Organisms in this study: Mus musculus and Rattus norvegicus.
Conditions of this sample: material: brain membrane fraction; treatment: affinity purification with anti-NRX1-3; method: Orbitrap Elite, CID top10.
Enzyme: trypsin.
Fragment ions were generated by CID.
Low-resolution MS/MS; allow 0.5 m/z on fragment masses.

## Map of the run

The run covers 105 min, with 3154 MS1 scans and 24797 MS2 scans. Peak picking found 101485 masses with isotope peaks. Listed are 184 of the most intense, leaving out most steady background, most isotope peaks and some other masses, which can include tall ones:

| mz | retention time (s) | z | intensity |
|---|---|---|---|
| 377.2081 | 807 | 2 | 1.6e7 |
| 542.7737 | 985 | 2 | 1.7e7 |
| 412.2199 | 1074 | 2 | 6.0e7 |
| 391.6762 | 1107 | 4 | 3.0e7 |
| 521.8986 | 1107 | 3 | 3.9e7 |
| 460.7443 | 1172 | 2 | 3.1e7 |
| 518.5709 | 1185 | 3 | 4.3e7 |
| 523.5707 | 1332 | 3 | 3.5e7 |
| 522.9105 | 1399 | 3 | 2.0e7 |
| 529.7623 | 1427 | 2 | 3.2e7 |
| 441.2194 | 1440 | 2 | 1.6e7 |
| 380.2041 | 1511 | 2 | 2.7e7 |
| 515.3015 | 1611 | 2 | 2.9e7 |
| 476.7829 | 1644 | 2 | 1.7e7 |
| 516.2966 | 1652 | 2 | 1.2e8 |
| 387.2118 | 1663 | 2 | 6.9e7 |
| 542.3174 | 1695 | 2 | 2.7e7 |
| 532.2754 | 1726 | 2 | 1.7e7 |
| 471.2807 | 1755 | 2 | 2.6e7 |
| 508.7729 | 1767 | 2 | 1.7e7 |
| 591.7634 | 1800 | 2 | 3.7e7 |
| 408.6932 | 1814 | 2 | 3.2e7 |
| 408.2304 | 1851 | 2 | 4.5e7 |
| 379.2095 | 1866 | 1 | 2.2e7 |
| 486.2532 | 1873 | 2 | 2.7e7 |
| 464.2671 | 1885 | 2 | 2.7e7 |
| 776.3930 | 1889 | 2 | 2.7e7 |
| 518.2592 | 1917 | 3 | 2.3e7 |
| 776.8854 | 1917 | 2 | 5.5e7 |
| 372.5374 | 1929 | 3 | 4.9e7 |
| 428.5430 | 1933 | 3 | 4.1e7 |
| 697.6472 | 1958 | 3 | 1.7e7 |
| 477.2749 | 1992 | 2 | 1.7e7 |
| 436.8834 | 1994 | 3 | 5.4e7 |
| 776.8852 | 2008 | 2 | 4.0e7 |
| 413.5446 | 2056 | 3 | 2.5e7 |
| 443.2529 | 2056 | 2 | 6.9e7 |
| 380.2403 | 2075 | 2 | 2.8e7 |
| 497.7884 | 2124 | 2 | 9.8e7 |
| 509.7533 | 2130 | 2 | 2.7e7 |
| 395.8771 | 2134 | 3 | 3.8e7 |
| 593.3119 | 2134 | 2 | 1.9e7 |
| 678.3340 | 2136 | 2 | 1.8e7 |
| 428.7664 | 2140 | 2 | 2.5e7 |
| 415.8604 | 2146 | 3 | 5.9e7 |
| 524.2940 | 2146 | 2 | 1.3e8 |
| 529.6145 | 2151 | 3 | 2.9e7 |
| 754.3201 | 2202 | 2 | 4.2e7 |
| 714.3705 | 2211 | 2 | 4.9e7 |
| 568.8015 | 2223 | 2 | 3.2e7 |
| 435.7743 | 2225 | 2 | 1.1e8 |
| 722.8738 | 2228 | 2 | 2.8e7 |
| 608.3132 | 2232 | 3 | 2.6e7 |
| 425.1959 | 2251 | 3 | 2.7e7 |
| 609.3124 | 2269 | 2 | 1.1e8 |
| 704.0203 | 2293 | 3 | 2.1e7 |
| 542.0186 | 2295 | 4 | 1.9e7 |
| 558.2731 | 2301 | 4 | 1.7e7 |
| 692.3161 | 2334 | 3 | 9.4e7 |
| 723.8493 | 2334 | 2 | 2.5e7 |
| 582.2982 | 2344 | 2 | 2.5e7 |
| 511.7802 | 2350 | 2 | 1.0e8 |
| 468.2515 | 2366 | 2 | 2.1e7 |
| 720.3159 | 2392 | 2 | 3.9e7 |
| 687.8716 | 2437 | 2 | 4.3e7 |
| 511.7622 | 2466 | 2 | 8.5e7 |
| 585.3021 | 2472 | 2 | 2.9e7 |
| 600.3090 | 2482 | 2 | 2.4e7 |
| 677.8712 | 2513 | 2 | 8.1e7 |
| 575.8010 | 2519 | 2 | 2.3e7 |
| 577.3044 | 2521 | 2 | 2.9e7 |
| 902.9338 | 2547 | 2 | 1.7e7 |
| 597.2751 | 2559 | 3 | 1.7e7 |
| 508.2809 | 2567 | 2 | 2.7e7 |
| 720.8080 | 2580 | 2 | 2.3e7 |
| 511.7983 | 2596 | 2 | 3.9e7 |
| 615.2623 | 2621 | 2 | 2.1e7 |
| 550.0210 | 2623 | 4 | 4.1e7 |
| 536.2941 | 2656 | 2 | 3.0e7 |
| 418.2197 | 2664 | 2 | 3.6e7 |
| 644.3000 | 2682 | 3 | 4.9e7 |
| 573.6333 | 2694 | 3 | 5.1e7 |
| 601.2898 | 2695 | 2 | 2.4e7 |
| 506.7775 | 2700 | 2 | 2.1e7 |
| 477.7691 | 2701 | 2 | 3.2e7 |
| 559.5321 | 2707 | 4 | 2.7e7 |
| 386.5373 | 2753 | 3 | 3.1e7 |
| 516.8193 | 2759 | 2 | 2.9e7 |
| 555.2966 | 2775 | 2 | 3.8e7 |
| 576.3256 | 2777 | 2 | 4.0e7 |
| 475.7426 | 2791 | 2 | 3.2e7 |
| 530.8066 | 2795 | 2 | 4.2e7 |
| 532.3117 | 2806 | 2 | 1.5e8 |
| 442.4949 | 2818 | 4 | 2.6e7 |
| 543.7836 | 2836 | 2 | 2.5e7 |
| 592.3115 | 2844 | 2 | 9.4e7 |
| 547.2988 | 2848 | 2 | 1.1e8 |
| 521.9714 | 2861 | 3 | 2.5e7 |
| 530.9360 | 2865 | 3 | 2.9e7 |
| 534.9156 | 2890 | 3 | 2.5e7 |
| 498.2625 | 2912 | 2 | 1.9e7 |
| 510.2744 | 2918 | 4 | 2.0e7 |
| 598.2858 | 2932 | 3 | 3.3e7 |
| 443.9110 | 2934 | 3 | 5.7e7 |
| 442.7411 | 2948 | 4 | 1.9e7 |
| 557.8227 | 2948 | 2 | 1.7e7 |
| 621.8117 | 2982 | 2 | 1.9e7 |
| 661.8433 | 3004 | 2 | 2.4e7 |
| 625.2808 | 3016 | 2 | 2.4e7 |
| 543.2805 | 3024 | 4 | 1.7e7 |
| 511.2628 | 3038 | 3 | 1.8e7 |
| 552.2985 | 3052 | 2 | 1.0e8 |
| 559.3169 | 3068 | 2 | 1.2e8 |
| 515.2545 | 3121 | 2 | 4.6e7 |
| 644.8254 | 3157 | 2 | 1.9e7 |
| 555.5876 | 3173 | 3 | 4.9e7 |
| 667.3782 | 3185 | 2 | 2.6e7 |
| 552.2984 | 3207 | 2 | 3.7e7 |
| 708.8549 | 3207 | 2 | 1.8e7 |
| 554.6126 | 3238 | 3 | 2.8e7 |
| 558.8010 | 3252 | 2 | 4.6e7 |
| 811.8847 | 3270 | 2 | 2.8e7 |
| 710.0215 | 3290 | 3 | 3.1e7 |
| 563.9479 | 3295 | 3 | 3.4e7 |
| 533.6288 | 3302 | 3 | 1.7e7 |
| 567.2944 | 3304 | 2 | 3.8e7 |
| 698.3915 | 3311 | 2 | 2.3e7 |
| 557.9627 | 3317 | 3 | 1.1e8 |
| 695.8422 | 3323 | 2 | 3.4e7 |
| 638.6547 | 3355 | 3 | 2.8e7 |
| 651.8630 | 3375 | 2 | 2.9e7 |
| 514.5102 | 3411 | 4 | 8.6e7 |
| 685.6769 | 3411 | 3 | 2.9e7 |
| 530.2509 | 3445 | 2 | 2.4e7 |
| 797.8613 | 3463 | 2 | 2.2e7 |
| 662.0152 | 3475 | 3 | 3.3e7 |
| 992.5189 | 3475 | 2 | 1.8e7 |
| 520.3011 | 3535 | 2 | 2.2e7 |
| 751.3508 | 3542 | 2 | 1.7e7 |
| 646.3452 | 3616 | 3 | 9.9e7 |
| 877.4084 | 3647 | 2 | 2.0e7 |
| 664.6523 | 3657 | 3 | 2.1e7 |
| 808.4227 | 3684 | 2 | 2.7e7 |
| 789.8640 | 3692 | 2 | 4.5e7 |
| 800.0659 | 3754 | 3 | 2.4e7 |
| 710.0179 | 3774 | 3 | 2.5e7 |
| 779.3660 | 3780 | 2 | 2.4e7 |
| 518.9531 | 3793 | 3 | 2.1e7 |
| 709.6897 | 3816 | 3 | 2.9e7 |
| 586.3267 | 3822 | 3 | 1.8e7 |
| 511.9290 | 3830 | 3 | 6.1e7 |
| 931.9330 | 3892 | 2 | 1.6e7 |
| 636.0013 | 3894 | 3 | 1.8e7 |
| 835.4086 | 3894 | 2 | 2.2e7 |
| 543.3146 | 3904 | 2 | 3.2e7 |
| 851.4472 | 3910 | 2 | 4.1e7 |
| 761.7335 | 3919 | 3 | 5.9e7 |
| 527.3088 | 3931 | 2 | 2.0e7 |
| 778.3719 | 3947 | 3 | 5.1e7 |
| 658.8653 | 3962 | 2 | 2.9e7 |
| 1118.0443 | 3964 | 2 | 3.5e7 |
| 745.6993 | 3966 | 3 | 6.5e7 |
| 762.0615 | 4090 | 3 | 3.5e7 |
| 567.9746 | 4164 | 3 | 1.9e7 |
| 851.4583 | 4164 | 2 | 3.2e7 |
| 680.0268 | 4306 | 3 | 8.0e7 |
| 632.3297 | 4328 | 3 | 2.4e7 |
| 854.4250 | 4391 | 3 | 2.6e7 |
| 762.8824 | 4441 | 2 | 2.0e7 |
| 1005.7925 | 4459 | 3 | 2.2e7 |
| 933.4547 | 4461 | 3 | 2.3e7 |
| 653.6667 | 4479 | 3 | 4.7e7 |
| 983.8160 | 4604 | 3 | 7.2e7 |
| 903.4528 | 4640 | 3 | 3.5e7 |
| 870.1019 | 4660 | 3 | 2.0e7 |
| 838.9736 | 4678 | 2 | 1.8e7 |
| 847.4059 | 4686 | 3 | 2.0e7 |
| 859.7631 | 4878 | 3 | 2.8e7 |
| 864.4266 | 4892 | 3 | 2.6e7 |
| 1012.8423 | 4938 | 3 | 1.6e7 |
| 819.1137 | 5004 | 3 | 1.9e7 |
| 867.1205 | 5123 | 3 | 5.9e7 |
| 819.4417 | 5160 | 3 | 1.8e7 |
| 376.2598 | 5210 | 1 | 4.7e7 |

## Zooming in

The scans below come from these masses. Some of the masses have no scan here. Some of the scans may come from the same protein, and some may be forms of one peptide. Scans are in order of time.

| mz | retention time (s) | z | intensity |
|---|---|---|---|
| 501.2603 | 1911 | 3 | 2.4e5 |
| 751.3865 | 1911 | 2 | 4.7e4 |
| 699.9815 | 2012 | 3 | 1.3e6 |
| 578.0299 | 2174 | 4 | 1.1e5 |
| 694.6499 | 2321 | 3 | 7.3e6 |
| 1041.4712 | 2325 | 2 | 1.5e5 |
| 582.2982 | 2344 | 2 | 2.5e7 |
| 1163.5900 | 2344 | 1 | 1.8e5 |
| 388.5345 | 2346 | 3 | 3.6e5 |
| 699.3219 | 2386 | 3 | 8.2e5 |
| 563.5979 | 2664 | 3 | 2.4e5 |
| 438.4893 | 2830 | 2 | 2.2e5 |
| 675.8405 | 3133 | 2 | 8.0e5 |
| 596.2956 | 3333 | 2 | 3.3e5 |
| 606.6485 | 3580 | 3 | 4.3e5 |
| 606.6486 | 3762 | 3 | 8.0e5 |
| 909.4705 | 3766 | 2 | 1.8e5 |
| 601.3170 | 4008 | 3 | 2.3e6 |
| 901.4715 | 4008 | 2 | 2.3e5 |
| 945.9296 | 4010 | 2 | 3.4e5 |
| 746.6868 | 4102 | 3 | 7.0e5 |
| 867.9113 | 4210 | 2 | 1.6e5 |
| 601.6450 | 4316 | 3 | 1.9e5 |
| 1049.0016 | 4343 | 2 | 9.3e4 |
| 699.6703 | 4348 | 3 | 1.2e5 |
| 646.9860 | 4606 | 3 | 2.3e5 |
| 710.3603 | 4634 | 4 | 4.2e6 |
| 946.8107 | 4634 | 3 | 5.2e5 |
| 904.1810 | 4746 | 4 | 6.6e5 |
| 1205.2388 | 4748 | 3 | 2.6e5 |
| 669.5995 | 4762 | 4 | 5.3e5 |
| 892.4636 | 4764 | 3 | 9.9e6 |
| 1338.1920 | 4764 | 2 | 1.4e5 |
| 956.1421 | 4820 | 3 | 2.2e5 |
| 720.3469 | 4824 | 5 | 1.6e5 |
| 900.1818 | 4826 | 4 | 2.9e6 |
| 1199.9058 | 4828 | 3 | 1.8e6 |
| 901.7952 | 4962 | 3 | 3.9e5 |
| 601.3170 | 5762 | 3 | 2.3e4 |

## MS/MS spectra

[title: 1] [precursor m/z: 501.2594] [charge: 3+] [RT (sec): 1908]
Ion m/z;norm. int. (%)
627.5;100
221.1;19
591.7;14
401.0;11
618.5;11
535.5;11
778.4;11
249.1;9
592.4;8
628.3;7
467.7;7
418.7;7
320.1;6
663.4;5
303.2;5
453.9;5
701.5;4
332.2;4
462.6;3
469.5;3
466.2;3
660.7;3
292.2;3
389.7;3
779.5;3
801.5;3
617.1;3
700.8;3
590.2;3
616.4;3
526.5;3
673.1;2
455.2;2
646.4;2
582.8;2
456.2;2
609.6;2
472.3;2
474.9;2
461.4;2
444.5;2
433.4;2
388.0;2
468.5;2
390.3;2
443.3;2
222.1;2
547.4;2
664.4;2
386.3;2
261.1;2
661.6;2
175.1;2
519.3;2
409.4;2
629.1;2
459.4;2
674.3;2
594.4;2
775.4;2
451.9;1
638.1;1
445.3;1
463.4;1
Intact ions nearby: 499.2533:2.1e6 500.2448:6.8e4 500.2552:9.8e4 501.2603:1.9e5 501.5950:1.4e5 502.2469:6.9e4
Matches:
1. TFALYKN[+0.9840]GSSEKR (prob. 99%)
Protein: Receptor-type tyrosine-protein phosphatase delta (Ptprd, Q64487)
Peak annotations: 627.5 is y11++, 221.1 is a2, 618.5 is y11-H2O++, 535.5 is y9++, 778.4 is y7, 249.1 is b2, 320.1 is b3, 663.4 is y6, 303.2 is y2, 453.9 is y8++, 332.2 is y6++, 292.2 is a3, 389.7 is y7++, 779.5 is y7 M+1, 700.8 is y12++, 664.4 is y6 M+1

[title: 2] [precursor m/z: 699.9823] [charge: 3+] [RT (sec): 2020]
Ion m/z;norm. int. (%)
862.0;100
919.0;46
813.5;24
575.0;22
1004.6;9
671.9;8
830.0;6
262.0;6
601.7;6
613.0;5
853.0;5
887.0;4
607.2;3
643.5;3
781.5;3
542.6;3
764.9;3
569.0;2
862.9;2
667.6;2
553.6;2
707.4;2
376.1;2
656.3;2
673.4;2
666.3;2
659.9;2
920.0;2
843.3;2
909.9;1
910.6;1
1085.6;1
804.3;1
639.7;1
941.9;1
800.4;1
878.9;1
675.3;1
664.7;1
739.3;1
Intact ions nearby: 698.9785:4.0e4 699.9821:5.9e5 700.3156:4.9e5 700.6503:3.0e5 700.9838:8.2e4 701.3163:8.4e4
Matches:
1. TC[+57.0215]NPPDAGPM[+15.9949]VVHC[+57.0215]SAGVGR (prob. 90%)
Protein: Receptor-type tyrosine-protein phosphatase delta (Ptprd, Q64487)
Peak annotations: 862.0 is y17++, 919.0 is y18++, 813.5 is y16++, 575.0 is y17+++, 671.9 is y13++, 262.0 is b2, 613.0 is y18+++, 853.0 is y17-H2O++, 643.5 is y12++, 542.6 is y16+++, 764.9 is y15++, 707.4 is y14++

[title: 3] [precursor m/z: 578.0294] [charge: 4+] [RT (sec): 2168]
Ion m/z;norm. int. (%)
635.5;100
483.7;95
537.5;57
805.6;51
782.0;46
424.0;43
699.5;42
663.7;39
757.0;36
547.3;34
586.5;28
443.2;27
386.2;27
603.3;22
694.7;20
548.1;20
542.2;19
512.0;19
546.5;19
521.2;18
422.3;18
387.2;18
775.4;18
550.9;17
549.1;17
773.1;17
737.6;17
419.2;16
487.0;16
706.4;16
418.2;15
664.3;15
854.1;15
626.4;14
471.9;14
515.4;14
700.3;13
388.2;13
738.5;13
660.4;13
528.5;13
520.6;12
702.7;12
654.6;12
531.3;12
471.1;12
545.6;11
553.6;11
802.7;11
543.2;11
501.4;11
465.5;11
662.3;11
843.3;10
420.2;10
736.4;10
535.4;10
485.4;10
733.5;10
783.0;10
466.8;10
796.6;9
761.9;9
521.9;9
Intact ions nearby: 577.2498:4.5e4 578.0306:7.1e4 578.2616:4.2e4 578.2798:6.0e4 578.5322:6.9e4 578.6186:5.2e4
Matches:
1. VKTC[+57.0215]NPPDAGPMVVHC[+57.0215]SAGVGR (prob. 99%)
Protein: Receptor-type tyrosine-protein phosphatase delta (Ptprd, Q64487)
Peak annotations: 635.5 is y12++, 537.5 is y16+++, 805.6 is y16++, 424.0 is y12+++, 699.5 is y14++, 663.7 is y13++, 757.0 is y15++, 603.3 is b5, 706.4 is y7, 854.1 is y17++, 843.3 is y8

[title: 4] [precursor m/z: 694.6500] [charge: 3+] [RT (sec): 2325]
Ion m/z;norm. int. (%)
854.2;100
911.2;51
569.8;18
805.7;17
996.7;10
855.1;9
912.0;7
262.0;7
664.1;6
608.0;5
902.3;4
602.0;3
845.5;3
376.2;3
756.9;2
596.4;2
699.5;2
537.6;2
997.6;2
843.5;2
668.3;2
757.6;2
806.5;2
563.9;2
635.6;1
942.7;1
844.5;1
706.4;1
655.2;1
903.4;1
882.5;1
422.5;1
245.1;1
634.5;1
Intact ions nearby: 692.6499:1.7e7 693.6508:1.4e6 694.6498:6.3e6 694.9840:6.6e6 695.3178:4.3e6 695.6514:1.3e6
Against scan 2, this peptide measures about 16.00 Da lighter. Recurring here: that scan's b2. Shifted by that mass, divided by the ion's charge: that scan's y13++ to 664.1, y14++ to 699.5, y15++ to 756.9, y16++ to 805.7, y16+++ to 537.6.
Matches:
1. TC[+57.0215]NPPDAGPMVVHC[+57.0215]SAGVGR (prob. 99%)
Protein: Receptor-type tyrosine-protein phosphatase delta (Ptprd, Q64487)
Peak annotations: 854.2 is y17++, 911.2 is y18++, 569.8 is y17+++, 805.7 is y16++, 262.0 is b2, 664.1 is y13++, 608.0 is y18+++, 376.2 is b3, 756.9 is y15++, 699.5 is y14++, 537.6 is y16+++

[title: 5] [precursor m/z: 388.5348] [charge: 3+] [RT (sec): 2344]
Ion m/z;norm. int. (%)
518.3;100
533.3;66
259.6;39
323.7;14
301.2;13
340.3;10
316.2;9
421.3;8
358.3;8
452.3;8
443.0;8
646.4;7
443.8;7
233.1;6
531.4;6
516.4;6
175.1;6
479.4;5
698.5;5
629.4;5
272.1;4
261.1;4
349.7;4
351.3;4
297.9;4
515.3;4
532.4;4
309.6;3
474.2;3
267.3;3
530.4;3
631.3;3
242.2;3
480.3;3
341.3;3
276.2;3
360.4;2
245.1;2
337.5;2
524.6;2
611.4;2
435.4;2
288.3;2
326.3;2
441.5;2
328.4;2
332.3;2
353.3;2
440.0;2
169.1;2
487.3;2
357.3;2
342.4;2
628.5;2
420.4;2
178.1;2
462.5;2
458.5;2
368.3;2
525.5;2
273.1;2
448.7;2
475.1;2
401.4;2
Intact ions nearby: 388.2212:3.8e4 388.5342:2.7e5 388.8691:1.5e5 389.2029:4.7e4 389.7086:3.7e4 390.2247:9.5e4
Matches:
1. FISANLPC[+57.0215]NK (prob. 90%)
Protein: Receptor-type tyrosine-protein phosphatase delta (Ptprd, Q64487) (or a close relative)
Peak annotations: 518.3 is y4, 533.3 is b5, 259.6 is y4++, 323.7 is b6++, 316.2 is y5++, 421.3 is y3, 646.4 is b6, 631.3 is y5

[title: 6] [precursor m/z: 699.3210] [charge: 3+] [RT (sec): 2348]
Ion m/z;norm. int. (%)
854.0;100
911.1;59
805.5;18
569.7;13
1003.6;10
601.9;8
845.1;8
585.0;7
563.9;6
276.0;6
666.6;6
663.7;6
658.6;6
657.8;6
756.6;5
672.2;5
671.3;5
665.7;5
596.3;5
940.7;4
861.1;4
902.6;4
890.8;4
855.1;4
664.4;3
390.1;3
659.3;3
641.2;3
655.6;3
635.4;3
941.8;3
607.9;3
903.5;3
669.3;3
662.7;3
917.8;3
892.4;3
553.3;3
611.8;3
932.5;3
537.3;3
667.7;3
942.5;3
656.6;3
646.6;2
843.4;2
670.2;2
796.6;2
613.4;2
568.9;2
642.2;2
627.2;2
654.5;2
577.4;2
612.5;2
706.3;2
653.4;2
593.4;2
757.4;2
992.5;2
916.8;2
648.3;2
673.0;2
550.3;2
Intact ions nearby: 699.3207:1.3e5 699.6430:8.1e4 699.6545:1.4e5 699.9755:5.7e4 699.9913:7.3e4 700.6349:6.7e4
Against scan 4, the neutral mass is about 14.01 Da heavier. Recurring here: that scan's y16++, y17++, y17+++ and y18++. Shifted by that mass: scan 4's b2 to 276.0, b3 to 390.1.
Matches:
1. TC[+71.0371]NPPDAGPMVVHC[+57.0215]SAGVGR (prob. 75%)
Protein: Receptor-type tyrosine-protein phosphatase delta (Ptprd, Q64487), if the peptide is right
Peak annotations: 854.0 is y17++, 911.1 is y18++, 805.5 is y16++, 569.7 is y17+++, 276.0 is b2, 390.1 is b3, 942.5 is y9, 843.4 is y8, 706.3 is y7

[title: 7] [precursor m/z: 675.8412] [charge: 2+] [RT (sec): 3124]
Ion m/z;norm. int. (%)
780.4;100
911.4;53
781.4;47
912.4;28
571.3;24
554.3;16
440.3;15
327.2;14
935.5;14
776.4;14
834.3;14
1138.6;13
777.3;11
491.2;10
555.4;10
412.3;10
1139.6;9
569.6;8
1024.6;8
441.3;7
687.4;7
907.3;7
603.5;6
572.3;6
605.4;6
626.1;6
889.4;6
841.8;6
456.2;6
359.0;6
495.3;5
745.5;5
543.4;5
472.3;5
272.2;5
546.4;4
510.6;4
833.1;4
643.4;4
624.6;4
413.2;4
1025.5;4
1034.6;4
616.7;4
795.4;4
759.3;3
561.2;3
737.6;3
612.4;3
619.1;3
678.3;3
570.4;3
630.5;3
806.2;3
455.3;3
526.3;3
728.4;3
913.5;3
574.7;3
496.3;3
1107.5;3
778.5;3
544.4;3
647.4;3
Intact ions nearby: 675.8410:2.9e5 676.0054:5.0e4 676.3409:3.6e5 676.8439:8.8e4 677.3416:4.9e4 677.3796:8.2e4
Matches:
1. LVNIMPYES[+27.9949]TR (prob. 55%)
2. LVNIMPYEST[+27.9949]R (prob. 30%)
Protein: Receptor-type tyrosine-protein phosphatase delta (Ptprd, Q64487)
Peak annotations, taking the likeliest candidate: 780.4 is y6, 911.4 is y7, 781.4 is y6 M+1, 912.4 is y7 M+1, 571.3 is b5, 554.3 is b5-NH3, 440.3 is b4, 327.2 is b3, 1138.6 is y9, 412.3 is a4, 1139.6 is y9 M+1, 1024.6 is y8, 572.3 is b5 M+1, 456.2 is y7++, 543.4 is a5, 1025.5 is y8 M+1

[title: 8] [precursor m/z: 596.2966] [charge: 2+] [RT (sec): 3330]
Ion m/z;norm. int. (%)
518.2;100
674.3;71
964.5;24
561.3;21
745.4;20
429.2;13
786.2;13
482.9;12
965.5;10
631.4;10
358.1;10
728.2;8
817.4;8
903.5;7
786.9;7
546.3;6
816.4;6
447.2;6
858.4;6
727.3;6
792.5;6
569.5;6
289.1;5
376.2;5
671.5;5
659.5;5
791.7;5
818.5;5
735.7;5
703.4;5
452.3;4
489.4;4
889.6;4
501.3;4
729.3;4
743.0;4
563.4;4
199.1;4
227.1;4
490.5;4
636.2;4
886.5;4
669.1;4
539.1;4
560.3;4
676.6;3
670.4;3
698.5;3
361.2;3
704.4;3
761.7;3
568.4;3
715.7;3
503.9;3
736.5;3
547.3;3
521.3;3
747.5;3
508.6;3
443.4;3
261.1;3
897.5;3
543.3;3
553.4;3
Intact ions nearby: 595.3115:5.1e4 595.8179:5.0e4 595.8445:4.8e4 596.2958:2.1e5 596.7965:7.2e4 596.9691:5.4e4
Relative to scan 5, this peptide measures about 28.00 Da heavier. The peaks in common include scan 5's y4 and y5. Shifted by that mass: that scan's b5 to 561.3, b6 to 674.3.
Matches:
1. [+27.9949]-FISANLPC[+57.0215]NK (prob. 90%)
Protein: Receptor-type tyrosine-protein phosphatase delta (Ptprd, Q64487) (or a close relative)
Peak annotations: 518.2 is y4, 674.3 is b6, 561.3 is b5, 745.4 is y6, 429.2 is b4-H2O, 631.4 is y5, 358.1 is b3-H2O, 816.4 is y7, 447.2 is b4, 289.1 is b2, 376.2 is b3, 886.5 is y8-NH3, 543.3 is b5-H2O

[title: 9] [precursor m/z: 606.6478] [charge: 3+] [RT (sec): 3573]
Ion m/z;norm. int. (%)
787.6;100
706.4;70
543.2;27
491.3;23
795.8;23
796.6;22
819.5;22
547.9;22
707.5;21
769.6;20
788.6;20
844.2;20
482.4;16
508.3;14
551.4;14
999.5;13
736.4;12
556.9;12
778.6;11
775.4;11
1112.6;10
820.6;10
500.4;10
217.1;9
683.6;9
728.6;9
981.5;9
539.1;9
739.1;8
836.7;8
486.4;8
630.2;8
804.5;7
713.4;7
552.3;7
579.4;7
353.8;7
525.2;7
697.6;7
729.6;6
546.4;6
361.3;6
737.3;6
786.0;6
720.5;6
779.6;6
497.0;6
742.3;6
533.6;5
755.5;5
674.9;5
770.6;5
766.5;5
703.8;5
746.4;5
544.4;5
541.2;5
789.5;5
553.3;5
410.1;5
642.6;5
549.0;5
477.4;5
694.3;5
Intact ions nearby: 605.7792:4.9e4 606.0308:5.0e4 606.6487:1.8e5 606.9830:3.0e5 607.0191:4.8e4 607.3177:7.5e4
Matches:
1. MLWEHNSTIVVM[+15.9949]LTK (prob. 99%)
Protein: Receptor-type tyrosine-protein phosphatase delta (Ptprd, Q64487)
Peak annotations: 787.6 is y13++, 706.4 is y6, 491.3 is b8-H2O++ or y4-NH3, 819.5 is y7, 547.9 is b9-H2O++, 707.5 is y6 M+1, 844.2 is y14++, 508.3 is y4, 999.5 is b8, 556.9 is b9++, 778.6 is y13-H2O++, 1112.6 is b9, 820.6 is y7 M+1, 500.4 is b8++, 217.1 is a2, 836.7 is b14++, 353.8 is y6++, 361.3 is y3, 786.0 is b13++, 694.3 is y12++

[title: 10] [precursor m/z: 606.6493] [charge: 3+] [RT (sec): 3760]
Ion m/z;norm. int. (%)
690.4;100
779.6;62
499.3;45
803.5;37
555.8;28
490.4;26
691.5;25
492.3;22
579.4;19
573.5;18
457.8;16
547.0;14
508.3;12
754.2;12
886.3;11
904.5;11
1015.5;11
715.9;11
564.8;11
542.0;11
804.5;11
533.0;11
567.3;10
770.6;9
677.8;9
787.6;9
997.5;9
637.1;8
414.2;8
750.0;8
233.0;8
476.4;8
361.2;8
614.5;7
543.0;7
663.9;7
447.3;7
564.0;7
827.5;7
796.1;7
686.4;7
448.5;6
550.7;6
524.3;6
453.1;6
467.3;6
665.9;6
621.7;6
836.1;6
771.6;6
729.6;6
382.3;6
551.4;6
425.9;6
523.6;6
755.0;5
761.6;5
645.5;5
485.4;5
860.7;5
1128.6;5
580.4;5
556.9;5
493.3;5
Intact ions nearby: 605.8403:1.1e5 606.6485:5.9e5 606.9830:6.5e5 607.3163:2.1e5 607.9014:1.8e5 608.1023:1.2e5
Matches:
1. M[+15.9949]LWEHNSTIVVMLTK (prob. 99%)
Protein: Receptor-type tyrosine-protein phosphatase delta (Ptprd, Q64487)
Peak annotations: 690.4 is y6, 779.6 is y13++, 499.3 is b8-H2O++, 803.5 is y7, 555.8 is b9-H2O++, 691.5 is y6 M+1, 492.3 is y4, 457.8 is b7++, 508.3 is b8++, 904.5 is y8, 1015.5 is b8, 564.8 is b9++, 804.5 is y7 M+1, 770.6 is y13-H2O++, 997.5 is b8-H2O, 414.2 is b6++, 361.2 is y3, 614.5 is b10++, 663.9 is b11++, 447.3 is b3, 686.4 is y12++, 836.1 is y14++, 729.6 is b12++, 1128.6 is b9, 493.3 is y4 M+1

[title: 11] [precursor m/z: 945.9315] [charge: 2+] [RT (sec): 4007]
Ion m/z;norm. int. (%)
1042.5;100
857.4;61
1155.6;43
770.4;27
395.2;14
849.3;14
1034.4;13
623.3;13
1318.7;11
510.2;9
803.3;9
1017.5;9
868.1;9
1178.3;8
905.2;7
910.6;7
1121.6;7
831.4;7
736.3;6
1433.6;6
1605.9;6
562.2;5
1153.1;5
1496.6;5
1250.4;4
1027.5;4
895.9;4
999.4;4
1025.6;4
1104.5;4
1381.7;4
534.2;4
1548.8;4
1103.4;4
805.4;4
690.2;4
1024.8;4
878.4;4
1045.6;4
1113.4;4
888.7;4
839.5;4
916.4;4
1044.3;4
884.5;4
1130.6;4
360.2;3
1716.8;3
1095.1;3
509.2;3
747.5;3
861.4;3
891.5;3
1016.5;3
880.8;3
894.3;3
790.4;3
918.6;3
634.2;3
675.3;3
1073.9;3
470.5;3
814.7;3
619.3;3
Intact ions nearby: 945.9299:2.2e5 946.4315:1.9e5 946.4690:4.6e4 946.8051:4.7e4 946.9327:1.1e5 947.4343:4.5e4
Matches:
1. GVEGS[+27.9949]DYINASFIDGYR (prob. 45%)
2. GVEGS[+27.9949]DYINASFLDGYR (prob. 45%)
Protein: Receptor-type tyrosine-protein phosphatase delta (Ptprd, Q64487) (or a close relative)
Peak annotations, taking the likeliest candidate: 1042.5 is y9, 857.4 is y7, 1155.6 is y10, 770.4 is y6, 395.2 is y3, 849.3 is b8, 1034.4 is b10, 623.3 is y5, 1318.7 is y11, 510.2 is y4, 803.3 is y14++, 1017.5 is b10-NH3, 868.1 is y15++, 1121.6 is b11, 831.4 is b8-H2O, 736.3 is b7, 1433.6 is y12, 1496.6 is b14, 1104.5 is b11-NH3, 1381.7 is b13, 1548.8 is y13, 1103.4 is b11-H2O, 1016.5 is b10-H2O

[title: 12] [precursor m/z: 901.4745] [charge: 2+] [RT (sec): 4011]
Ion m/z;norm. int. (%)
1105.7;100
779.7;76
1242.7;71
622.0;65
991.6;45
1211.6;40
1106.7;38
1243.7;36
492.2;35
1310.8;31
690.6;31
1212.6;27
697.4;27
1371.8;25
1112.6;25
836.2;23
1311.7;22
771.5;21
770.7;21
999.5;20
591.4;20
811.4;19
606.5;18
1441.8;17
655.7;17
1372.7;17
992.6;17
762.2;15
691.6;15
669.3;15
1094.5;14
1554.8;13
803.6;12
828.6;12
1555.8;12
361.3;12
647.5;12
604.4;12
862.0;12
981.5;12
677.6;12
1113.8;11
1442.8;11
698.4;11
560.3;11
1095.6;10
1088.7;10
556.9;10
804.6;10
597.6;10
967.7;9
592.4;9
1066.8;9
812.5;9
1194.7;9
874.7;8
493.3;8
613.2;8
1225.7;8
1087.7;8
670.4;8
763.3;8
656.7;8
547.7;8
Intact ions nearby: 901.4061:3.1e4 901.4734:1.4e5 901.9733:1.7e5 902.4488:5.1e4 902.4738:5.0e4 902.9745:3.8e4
Against scan 9, the neutral mass is about 15.99 Da lighter. Shared peaks include scan 9's b8, b9, b9++ and y3. Moved by the same mass, divided by the ion's charge: scan 9's b14++ to 828.6, y4 to 492.2, y6 to 690.6, y7 to 803.6, y13++ to 779.7.
Matches:
1. MLWEHNSTIVVMLTK (prob. 99%)
Protein: Receptor-type tyrosine-protein phosphatase delta (Ptprd, Q64487)
Peak annotations: 1105.7 is y10, 779.7 is y13++, 1242.7 is y11, 622.0 is y11++, 991.6 is y9, 1211.6 is b10, 1106.7 is y10 M+1, 1243.7 is y11 M+1, 492.2 is y4, 1310.8 is b11, 690.6 is y6, 1212.6 is b10 M+1, 697.4 is b5, 1371.8 is y12, 1112.6 is b9, 836.2 is y14++, 1311.7 is b11 M+1, 999.5 is b8, 591.4 is y5, 811.4 is b6, 606.5 is b10++, 1441.8 is b12, 1372.7 is y12 M+1, 992.6 is y9 M+1, 691.6 is y6 M+1, 669.3 is a5, 1094.5 is b9-H2O, 1554.8 is b13, 803.6 is y7, 828.6 is b14++, 1555.8 is b13 M+1, 361.3 is y3, 981.5 is b8-H2O, 1113.8 is b9 M+1, 1442.8 is b12 M+1, 698.4 is b5 M+1, 560.3 is b4, 1095.6 is b9-H2O M+1, 1088.7 is y10-NH3, 556.9 is b9++, 592.4 is y5 M+1, 812.5 is b6 M+1, 1194.7 is b10-NH3, 493.3 is y4 M+1, 1225.7 is y11-NH3, 1087.7 is y10-H2O, 547.7 is b9-H2O++

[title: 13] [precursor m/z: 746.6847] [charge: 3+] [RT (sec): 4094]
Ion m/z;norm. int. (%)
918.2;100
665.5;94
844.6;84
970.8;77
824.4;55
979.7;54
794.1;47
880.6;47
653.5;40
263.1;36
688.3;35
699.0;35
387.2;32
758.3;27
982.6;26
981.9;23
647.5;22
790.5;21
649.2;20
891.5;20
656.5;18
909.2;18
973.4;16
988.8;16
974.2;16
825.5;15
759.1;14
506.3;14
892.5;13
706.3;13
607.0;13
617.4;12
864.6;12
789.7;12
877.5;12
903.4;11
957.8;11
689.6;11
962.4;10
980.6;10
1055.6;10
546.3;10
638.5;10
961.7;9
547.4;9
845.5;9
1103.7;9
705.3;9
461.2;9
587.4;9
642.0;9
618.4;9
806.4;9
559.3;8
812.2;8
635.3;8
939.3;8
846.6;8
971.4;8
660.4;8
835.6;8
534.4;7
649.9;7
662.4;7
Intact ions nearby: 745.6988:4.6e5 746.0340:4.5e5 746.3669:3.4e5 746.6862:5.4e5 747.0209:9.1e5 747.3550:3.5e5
Matches:
1. QFQFTAWPDHGVPEHPTPF (prob. 99%)
Protein: Receptor-type tyrosine-protein phosphatase delta (Ptprd, Q64487)
Peak annotations: 918.2 is y16++, 665.5 is y12++, 844.6 is y15++, 824.4 is y7, 979.7 is b17-H2O++, 794.1 is y14++, 880.6 is b15-H2O++, 263.1 is y2, 699.0 is b12-H2O++, 387.2 is b3-NH3, 758.3 is y13++, 981.9 is y17++, 988.8 is b17++, 825.5 is y7 M+1, 706.3 is b6-NH3, 1055.6 is y18++, 705.3 is b6-H2O, 461.2 is y4, 806.4 is y7-H2O, 559.3 is y10++, 635.3 is b5-NH3, 835.6 is y15-H2O++, 534.4 is b4-NH3

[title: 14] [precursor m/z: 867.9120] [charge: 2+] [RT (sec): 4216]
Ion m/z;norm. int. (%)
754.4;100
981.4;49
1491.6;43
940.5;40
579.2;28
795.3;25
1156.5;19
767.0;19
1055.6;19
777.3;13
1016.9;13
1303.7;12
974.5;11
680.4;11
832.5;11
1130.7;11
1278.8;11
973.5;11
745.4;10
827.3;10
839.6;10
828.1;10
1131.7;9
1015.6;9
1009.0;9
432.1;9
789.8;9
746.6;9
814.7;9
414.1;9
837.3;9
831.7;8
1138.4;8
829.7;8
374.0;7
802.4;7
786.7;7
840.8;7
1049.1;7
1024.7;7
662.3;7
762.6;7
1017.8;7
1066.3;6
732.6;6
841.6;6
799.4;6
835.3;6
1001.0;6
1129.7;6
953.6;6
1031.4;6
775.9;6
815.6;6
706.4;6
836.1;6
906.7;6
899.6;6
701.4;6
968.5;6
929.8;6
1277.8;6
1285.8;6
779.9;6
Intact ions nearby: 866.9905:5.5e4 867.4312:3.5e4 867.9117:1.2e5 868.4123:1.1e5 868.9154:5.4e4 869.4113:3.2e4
Matches:
1. [+27.9949]-QFQFTDWPEQGVPK (prob. 90%)
Protein: Receptor-type tyrosine-protein phosphatase delta (Ptprd, Q64487) (or a close relative)
Peak annotations: 754.4 is y7, 981.4 is b7, 1491.6 is b12, 940.5 is y8, 579.2 is b4, 795.3 is b6, 1156.5 is y10, 1055.6 is y9, 777.3 is b6-H2O, 1303.7 is y11, 680.4 is b5, 432.1 is b3, 789.8 is y13++, 414.1 is b3-H2O, 662.3 is b5-H2O

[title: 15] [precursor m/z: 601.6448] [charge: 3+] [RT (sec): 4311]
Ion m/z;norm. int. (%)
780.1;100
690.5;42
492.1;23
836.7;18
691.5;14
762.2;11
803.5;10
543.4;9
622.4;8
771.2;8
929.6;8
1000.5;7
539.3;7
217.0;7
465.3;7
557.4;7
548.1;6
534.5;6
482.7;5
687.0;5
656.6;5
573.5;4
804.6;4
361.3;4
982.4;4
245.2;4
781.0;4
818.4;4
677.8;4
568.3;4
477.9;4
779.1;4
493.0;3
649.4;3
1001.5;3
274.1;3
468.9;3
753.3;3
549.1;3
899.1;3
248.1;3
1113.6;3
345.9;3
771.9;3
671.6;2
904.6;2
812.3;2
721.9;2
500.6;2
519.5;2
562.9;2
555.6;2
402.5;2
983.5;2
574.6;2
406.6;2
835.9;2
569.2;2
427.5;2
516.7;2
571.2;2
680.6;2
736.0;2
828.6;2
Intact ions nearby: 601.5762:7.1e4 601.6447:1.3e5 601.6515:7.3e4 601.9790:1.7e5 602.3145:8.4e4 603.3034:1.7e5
Relative to scan 12, the neutral mass is about 0.98 Da heavier. The peaks in common include scan 12's y3, y6, y7, y11++ and y13++.
Matches:
1. MLWEHN[+0.9840]STIVVMLTK (prob. 95%)
Protein: Receptor-type tyrosine-protein phosphatase delta (Ptprd, Q64487)
Peak annotations: 780.1 is y13++, 690.5 is y6, 836.7 is y14++, 691.5 is y6 M+1, 803.5 is y7, 622.4 is y11++, 771.2 is y13-H2O++, 1000.5 is b8, 687.0 is y12++, 804.6 is y7 M+1, 361.3 is y3, 982.4 is b8-H2O, 245.2 is b2, 1001.5 is b8 M+1, 248.1 is y2, 1113.6 is b9, 904.6 is y8, 812.3 is b6, 721.9 is b12++

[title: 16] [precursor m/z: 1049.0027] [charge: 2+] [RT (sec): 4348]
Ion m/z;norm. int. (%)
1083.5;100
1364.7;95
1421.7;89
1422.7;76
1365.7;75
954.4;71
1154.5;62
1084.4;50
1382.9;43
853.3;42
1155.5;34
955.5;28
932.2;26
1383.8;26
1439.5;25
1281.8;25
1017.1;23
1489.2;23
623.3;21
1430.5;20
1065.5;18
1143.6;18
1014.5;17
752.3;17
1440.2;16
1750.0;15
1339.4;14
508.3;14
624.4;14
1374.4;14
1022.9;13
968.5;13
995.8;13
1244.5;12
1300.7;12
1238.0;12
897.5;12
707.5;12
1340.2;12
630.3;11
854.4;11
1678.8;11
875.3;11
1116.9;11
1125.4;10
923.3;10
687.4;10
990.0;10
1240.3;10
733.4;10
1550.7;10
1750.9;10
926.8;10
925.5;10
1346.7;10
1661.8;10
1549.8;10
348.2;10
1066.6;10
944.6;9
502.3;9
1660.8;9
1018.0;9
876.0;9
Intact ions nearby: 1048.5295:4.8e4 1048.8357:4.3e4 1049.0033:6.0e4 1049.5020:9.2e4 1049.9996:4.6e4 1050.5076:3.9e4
Matches:
1. AYIAT[+27.9949]QGPLAETTEDFWR (prob. 90%)
Protein: Receptor-type tyrosine-protein phosphatase delta (Ptprd, Q64487) (or a close relative)
Peak annotations: 1083.5 is y8, 1364.7 is y11, 1421.7 is y12, 1422.7 is y12 M+1, 1365.7 is y11 M+1, 954.4 is y7, 1154.5 is y9, 1084.4 is y8 M+1, 853.3 is y6, 1155.5 is y9 M+1, 955.5 is y7 M+1, 932.2 is y16++, 623.3 is y4, 1065.5 is y8-H2O, 1143.6 is b11, 1014.5 is b10, 752.3 is y5, 508.3 is y3, 1244.5 is b12, 854.4 is y6 M+1, 1678.8 is y14, 733.4 is b7, 1550.7 is y13 M+1, 925.5 is b9-H2O, 1346.7 is y11-H2O, 1549.8 is y13, 348.2 is b3, 1066.6 is y8-H2O M+1, 1660.8 is y14-H2O

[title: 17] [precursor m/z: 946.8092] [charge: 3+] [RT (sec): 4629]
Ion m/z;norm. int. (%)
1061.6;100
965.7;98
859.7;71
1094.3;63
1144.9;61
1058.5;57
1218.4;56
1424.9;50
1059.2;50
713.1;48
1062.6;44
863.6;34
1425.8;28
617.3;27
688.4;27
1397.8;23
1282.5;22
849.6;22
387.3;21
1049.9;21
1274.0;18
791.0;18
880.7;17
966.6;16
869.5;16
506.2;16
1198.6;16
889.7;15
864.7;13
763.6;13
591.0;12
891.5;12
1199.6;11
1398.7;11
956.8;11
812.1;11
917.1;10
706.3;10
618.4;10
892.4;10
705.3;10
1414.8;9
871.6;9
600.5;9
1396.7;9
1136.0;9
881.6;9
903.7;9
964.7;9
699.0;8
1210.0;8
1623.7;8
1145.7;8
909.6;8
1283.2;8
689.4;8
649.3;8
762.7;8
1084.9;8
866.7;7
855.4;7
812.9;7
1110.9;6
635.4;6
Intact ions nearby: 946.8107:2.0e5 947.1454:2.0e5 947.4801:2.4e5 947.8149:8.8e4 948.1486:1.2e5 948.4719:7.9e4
Compared with scan 13, the neutral mass is about 600.37 Da heavier. Moved by the same mass, divided by the ion's charge: that scan's y2 to 863.6 (y7 here), y4 to 1061.6 (y9 here), y7 to 1424.9 (y12 here), y10++ to 859.7 (y15++ here), y12++ to 965.7 (y17++ here).
Matches:
1. QFQFTAWPDHGVPEHPTPFLAFLR (prob. 99%)
Protein: Receptor-type tyrosine-protein phosphatase delta (Ptprd, Q64487)
Peak annotations: 1061.6 is y9, 965.7 is y17++, 859.7 is y15++, 1094.3 is y19++, 1144.9 is y20++, 1058.5 is y18++, 1218.4 is y21++, 1424.9 is y12, 713.1 is y12++, 1062.6 is y9 M+1, 863.6 is y7, 1425.8 is y12 M+1, 1282.5 is y22++, 387.3 is b3-NH3, 791.0 is y14++, 880.7 is b15-H2O++, 506.2 is y4, 1198.6 is y10, 889.7 is b15++, 864.7 is y7 M+1, 763.6 is y20+++, 891.5 is b7-H2O, 1199.6 is y10 M+1, 812.1 is b14-H2O++, 917.1 is y16++, 706.3 is b6-NH3 or y18+++, 705.3 is b6-H2O, 1414.8 is b12, 1396.7 is b12-H2O, 964.7 is y8, 699.0 is b12-H2O++, 909.6 is b7, 762.7 is y13++, 855.4 is y22+++, 1110.9 is b19++, 635.4 is b5-NH3

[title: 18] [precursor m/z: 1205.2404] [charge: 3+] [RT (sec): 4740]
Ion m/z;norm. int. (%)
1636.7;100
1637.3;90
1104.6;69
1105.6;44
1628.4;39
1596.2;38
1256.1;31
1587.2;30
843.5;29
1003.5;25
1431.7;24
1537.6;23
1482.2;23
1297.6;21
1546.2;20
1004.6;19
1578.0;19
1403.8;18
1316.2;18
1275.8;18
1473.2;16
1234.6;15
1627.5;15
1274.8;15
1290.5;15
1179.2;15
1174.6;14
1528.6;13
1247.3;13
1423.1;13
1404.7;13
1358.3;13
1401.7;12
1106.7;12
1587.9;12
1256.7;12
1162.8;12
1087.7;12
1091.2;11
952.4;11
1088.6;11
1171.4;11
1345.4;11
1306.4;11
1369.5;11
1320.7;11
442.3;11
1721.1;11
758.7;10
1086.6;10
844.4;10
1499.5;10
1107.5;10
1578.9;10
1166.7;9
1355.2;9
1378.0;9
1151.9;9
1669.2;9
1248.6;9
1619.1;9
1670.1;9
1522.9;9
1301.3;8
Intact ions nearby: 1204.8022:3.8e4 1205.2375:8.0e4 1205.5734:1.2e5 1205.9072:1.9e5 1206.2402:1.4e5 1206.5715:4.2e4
Matches:
1. NYM[+15.9949]VQTEDQYIFIHDALLEAVTC[+57.0215]GNTEVPAR (prob. 90%)
Protein: Receptor-type tyrosine-protein phosphatase delta (Ptprd, Q64487)
Peak annotations: 1636.7 is b28++, 1104.6 is y10, 1105.6 is y10 M+1, 1587.2 is b27++, 843.5 is y8, 1003.5 is y9, 1482.2 is y26++, 1546.2 is y27++, 1004.6 is y9 M+1, 1403.8 is y13, 1627.5 is b28-H2O++, 1274.8 is y12, 1404.7 is y13 M+1, 1401.7 is b11, 1256.7 is y12-H2O, 1306.4 is b22++, 442.3 is y4, 1086.6 is y10-H2O, 844.4 is y8 M+1, 1669.2 is y29++

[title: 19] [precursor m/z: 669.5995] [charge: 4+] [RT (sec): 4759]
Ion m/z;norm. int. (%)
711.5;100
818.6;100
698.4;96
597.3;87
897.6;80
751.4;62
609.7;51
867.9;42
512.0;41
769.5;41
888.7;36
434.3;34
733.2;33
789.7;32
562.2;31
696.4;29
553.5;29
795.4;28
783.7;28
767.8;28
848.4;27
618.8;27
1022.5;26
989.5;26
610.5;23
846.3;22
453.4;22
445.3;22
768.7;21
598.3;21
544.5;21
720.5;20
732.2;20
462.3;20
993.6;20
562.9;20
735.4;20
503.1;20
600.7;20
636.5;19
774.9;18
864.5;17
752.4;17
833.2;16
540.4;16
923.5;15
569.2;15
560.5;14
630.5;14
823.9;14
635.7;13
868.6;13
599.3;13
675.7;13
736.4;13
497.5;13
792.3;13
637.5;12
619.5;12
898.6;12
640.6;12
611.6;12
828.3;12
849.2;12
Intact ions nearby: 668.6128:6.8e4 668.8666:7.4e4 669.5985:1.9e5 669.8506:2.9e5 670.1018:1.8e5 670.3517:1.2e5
Matches:
1. GTETHGLVQVTLLDTVELATYC[+57.0215]VR (prob. 99%)
Protein: Receptor-type tyrosine-protein phosphatase delta (Ptprd, Q64487)
Peak annotations: 698.4 is y5, 597.3 is y4, 897.6 is b17++, 512.0 is b10++, 769.5 is y6, 434.3 is y3, 733.2 is b14++, 562.2 is b11++, 696.4 is b7, 795.4 is b8, 783.7 is b15++, 618.8 is b12++, 1022.5 is b10, 989.5 is b19++, 598.3 is y4 M+1, 720.5 is y12++, 462.3 is b9++, 864.5 is y7-H2O, 833.2 is b16++, 923.5 is b9, 675.7 is b13++

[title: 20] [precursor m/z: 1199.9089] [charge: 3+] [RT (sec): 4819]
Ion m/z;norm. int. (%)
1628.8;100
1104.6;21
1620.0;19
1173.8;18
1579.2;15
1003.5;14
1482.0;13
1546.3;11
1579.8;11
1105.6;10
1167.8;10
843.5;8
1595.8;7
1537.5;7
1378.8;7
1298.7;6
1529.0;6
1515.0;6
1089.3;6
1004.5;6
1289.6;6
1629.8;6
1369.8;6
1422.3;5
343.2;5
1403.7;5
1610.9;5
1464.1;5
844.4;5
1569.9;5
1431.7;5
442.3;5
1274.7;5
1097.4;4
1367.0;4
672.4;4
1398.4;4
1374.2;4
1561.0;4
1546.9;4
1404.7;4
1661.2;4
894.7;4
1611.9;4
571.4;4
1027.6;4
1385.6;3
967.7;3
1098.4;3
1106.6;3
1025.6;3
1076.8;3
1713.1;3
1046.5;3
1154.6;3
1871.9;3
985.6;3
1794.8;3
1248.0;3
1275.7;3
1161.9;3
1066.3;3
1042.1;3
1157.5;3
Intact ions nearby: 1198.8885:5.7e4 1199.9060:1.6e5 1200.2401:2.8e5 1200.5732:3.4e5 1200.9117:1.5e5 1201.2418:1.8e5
Against scan 18, the neutral mass is about 15.99 Da lighter. Recurring here: scan 18's y4, y8, y9, y10, y12, y13 and y26++. Moved by the same mass, divided by the ion's charge: scan 18's b27++ to 1579.2.
Matches:
1. NYMVQTEDQYIFIHDALLEAVTC[+57.0215]GNTEVPAR (prob. 99%)
Protein: Receptor-type tyrosine-protein phosphatase delta (Ptprd, Q64487)
Peak annotations: 1104.6 is y10, 1620.0 is b28-NH3++, 1579.2 is b27++, 1003.5 is y9, 1482.0 is y26++, 1105.6 is y10 M+1, 843.5 is y8, 1004.5 is y9 M+1, 1422.3 is y25-H2O++, 343.2 is y3, 1403.7 is y13, 844.4 is y8 M+1, 442.3 is y4, 1274.7 is y12, 672.4 is y6, 1404.7 is y13 M+1, 571.4 is y5, 1275.7 is y12 M+1

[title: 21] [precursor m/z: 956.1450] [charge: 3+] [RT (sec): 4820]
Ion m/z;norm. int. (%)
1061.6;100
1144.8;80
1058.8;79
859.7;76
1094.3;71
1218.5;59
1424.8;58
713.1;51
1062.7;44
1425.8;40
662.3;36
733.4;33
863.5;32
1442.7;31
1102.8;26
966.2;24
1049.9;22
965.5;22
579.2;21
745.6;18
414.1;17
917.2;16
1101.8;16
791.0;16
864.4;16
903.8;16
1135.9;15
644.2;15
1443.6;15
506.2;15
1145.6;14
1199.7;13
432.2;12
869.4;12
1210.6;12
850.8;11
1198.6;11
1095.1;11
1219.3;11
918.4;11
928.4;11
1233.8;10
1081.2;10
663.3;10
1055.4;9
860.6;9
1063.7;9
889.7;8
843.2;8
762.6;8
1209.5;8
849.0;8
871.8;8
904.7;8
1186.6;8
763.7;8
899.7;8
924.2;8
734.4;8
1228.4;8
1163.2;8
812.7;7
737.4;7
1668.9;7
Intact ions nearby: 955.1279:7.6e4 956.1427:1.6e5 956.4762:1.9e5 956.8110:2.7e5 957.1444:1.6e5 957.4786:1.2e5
Compared with scan 17, this peptide measures about 28.01 Da heavier. Recurring here: that scan's y14++, y15++, y16++, y17++, y18++, y19++, y20++ and y21++. Moved by the same mass: that scan's b12 to 1442.7.
Matches:
1. [+27.9949]-QFQFTAWPDHGVPEHPTPFLAFLR (prob. 80%)
Protein: Receptor-type tyrosine-protein phosphatase delta (Ptprd, Q64487), if the peptide is right
Peak annotations: 1061.6 is y9, 1144.8 is y20++, 1058.8 is y18++, 859.7 is y15++, 1094.3 is y19++, 1218.5 is y21++, 1424.8 is y12, 713.1 is y12++, 1062.7 is y9 M+1, 1425.8 is y12 M+1, 662.3 is b5-H2O, 733.4 is b6-H2O, 863.5 is y7, 1442.7 is b12, 965.5 is y17++, 579.2 is b4, 414.1 is b3-H2O, 917.2 is y16++, 791.0 is y14++, 864.4 is y7 M+1, 644.2 is y17+++ or b10++, 1443.6 is b12 M+1, 506.2 is y4, 432.2 is b3 or y7++, 1198.6 is y10, 762.6 is y13++, 812.7 is y21+++, 1668.9 is b14

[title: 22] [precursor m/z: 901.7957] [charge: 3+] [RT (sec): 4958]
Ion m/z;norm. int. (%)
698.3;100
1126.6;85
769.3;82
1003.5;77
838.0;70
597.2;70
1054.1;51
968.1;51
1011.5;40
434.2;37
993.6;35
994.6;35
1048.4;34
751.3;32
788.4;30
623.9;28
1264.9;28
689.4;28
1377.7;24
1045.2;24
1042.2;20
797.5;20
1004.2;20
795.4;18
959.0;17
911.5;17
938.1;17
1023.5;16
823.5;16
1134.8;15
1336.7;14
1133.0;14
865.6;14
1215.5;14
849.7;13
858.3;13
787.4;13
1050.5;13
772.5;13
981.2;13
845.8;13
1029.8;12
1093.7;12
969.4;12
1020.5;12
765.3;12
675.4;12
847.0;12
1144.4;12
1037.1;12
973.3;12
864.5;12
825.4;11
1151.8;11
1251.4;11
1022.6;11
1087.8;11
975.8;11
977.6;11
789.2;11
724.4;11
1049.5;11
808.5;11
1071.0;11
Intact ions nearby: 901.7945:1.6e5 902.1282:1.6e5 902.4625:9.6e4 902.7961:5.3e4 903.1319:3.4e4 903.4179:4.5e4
Matches:
1. [+27.9949]-GTETHGLVQVTLLDTVELATYC[+57.0215]VR (prob. 40%)
2. GT[+27.9949]ETHGLVQVTLLDTVELATYC[+57.0215]VR (prob. 20%)
3. GTET[+27.9949]HGLVQVTLLDTVELATYC[+57.0215]VR (prob. 20%)
Protein: Receptor-type tyrosine-protein phosphatase delta (Ptprd, Q64487), if the peptide is right
Peak annotations, taking the likeliest candidate: 698.3 is y5, 1126.6 is b21-H2O++, 769.3 is y6, 1003.5 is b19++, 838.0 is b16-H2O++, 597.2 is y4, 1054.1 is b20++, 968.1 is b18++, 1011.5 is y8, 434.2 is y3, 788.4 is b15-H2O++, 623.9 is b12-H2O++, 689.4 is b13++, 1377.7 is b13, 1045.2 is b20-H2O++, 797.5 is b15++, 795.4 is a8, 959.0 is b18-H2O++, 911.5 is b17++, 823.5 is b8, 1050.5 is b10, 1144.4 is y20++, 724.4 is b7

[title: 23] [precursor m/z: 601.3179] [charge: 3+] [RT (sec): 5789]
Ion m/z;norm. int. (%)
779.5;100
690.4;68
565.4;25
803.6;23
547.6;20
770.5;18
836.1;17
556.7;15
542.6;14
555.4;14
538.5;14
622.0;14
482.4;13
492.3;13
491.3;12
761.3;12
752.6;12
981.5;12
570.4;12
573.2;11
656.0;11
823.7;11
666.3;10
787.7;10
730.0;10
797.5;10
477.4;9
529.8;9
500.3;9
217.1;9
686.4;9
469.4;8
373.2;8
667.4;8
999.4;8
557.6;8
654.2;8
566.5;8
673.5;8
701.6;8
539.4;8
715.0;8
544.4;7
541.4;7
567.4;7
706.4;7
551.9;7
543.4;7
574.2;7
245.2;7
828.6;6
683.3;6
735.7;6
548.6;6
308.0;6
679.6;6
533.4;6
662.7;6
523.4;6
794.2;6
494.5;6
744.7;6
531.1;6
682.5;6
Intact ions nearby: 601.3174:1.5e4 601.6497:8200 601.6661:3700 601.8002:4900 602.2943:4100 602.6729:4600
Same neutral mass as scan 12, in a different charge state, but 30 min later. The peaks in common include that scan's b9++, b14++, y4, y6, y7, y11++, y13++ and y14++.
Matches:
1. MLWEHNSTIVVMLTK (prob. 99%)
Protein: Receptor-type tyrosine-protein phosphatase delta (Ptprd, Q64487)
Peak annotations: 779.5 is y13++, 690.4 is y6, 803.6 is y7, 770.5 is y13-H2O++, 836.1 is y14++, 556.7 is b9++, 622.0 is y11++, 492.3 is y4, 491.3 is b8-H2O++, 656.0 is b11++, 500.3 is b8++, 217.1 is a2, 686.4 is y12++, 999.4 is b8, 673.5 is y6-NH3, 245.2 is b2, 828.6 is b14++

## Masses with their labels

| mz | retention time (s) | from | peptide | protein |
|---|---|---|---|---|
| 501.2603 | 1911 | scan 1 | TFALYKN[+0.9840]GSSEKR | Ptprd |
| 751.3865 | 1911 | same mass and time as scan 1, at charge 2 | TFALYKN[+0.9840]GSSEKR | Ptprd |
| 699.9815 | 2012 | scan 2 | TC[+57.0215]NPPDAGPM[+15.9949]VVHC[+57.0215]SAGVGR | Ptprd |
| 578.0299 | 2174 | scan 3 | VKTC[+57.0215]NPPDAGPMVVHC[+57.0215]SAGVGR | Ptprd |
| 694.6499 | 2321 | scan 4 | TC[+57.0215]NPPDAGPMVVHC[+57.0215]SAGVGR | Ptprd |
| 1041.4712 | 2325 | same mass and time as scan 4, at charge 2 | TC[+57.0215]NPPDAGPMVVHC[+57.0215]SAGVGR | Ptprd |
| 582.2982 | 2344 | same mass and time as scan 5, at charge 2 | FISANLPC[+57.0215]NK | Ptprd (or a close relative) |
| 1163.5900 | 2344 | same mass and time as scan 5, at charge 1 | FISANLPC[+57.0215]NK | Ptprd (or a close relative) |
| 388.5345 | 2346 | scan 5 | FISANLPC[+57.0215]NK | Ptprd (or a close relative) |
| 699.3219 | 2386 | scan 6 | TC[+71.0371]NPPDAGPMVVHC[+57.0215]SAGVGR (uncertain) | Ptprd, if the peptide is right |
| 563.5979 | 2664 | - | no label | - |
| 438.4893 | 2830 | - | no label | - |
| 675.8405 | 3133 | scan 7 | LVNIMPYES[+27.9949]TR (site uncertain) | Ptprd |
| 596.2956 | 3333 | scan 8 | [+27.9949]-FISANLPC[+57.0215]NK | Ptprd (or a close relative) |
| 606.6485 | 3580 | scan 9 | MLWEHNSTIVVM[+15.9949]LTK | Ptprd |
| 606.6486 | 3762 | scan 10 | M[+15.9949]LWEHNSTIVVMLTK | Ptprd |
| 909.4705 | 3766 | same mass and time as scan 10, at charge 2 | M[+15.9949]LWEHNSTIVVMLTK | Ptprd |
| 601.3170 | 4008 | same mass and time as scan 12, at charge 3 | MLWEHNSTIVVMLTK | Ptprd |
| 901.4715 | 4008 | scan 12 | MLWEHNSTIVVMLTK | Ptprd |
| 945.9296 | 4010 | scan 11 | GVEGS[+27.9949]DYINASFIDGYR (I or L uncertain) | Ptprd (or a close relative) |
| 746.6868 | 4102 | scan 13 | QFQFTAWPDHGVPEHPTPF | Ptprd |
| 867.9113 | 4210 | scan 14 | [+27.9949]-QFQFTDWPEQGVPK | Ptprd (or a close relative) |
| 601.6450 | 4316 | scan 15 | MLWEHN[+0.9840]STIVVMLTK | Ptprd |
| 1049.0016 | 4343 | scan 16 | AYIAT[+27.9949]QGPLAETTEDFWR | Ptprd (or a close relative) |
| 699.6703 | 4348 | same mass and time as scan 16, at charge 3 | AYIAT[+27.9949]QGPLAETTEDFWR | Ptprd (or a close relative) |
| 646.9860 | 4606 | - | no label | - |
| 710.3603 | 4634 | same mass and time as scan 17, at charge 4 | QFQFTAWPDHGVPEHPTPFLAFLR | Ptprd |
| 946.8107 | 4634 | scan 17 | QFQFTAWPDHGVPEHPTPFLAFLR | Ptprd |
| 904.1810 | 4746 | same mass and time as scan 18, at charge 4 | NYM[+15.9949]VQTEDQYIFIHDALLEAVTC[+57.0215]GNTEVPAR | Ptprd |
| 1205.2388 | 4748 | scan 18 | NYM[+15.9949]VQTEDQYIFIHDALLEAVTC[+57.0215]GNTEVPAR | Ptprd |
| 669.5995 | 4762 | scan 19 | GTETHGLVQVTLLDTVELATYC[+57.0215]VR | Ptprd |
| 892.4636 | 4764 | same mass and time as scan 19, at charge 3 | GTETHGLVQVTLLDTVELATYC[+57.0215]VR | Ptprd |
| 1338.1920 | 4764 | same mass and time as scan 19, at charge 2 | GTETHGLVQVTLLDTVELATYC[+57.0215]VR | Ptprd |
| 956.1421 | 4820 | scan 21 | [+27.9949]-QFQFTAWPDHGVPEHPTPFLAFLR (uncertain) | Ptprd, if the peptide is right |
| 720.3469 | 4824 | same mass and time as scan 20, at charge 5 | NYMVQTEDQYIFIHDALLEAVTC[+57.0215]GNTEVPAR | Ptprd |
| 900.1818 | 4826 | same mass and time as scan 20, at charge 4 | NYMVQTEDQYIFIHDALLEAVTC[+57.0215]GNTEVPAR | Ptprd |
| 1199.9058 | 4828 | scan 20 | NYMVQTEDQYIFIHDALLEAVTC[+57.0215]GNTEVPAR | Ptprd |
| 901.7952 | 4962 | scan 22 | [+27.9949]-GTETHGLVQVTLLDTVELATYC[+57.0215]VR (only a guess) | Ptprd, if the peptide is right |
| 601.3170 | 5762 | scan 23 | MLWEHNSTIVVMLTK | Ptprd |

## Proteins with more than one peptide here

- Scans 1, 2, 3, 4, 5, 7, 8, 9, 10, 11, 12, 13, 14, 15, 16, 17, 18, 19, 20 and 23: 13 peptides of Receptor-type tyrosine-protein phosphatase delta (Ptprd, Q64487). These scans cover residues 1473-1509, 1513-1536, 1538-1559, 1593-1623, 1661-1670, 1675-1685, 1693-1709, 1713-1745 and 1802-1815 of its 1912 residues. 4 of the peptides could also come from a close relative. Scans 6, 21 and 22 may belong here too.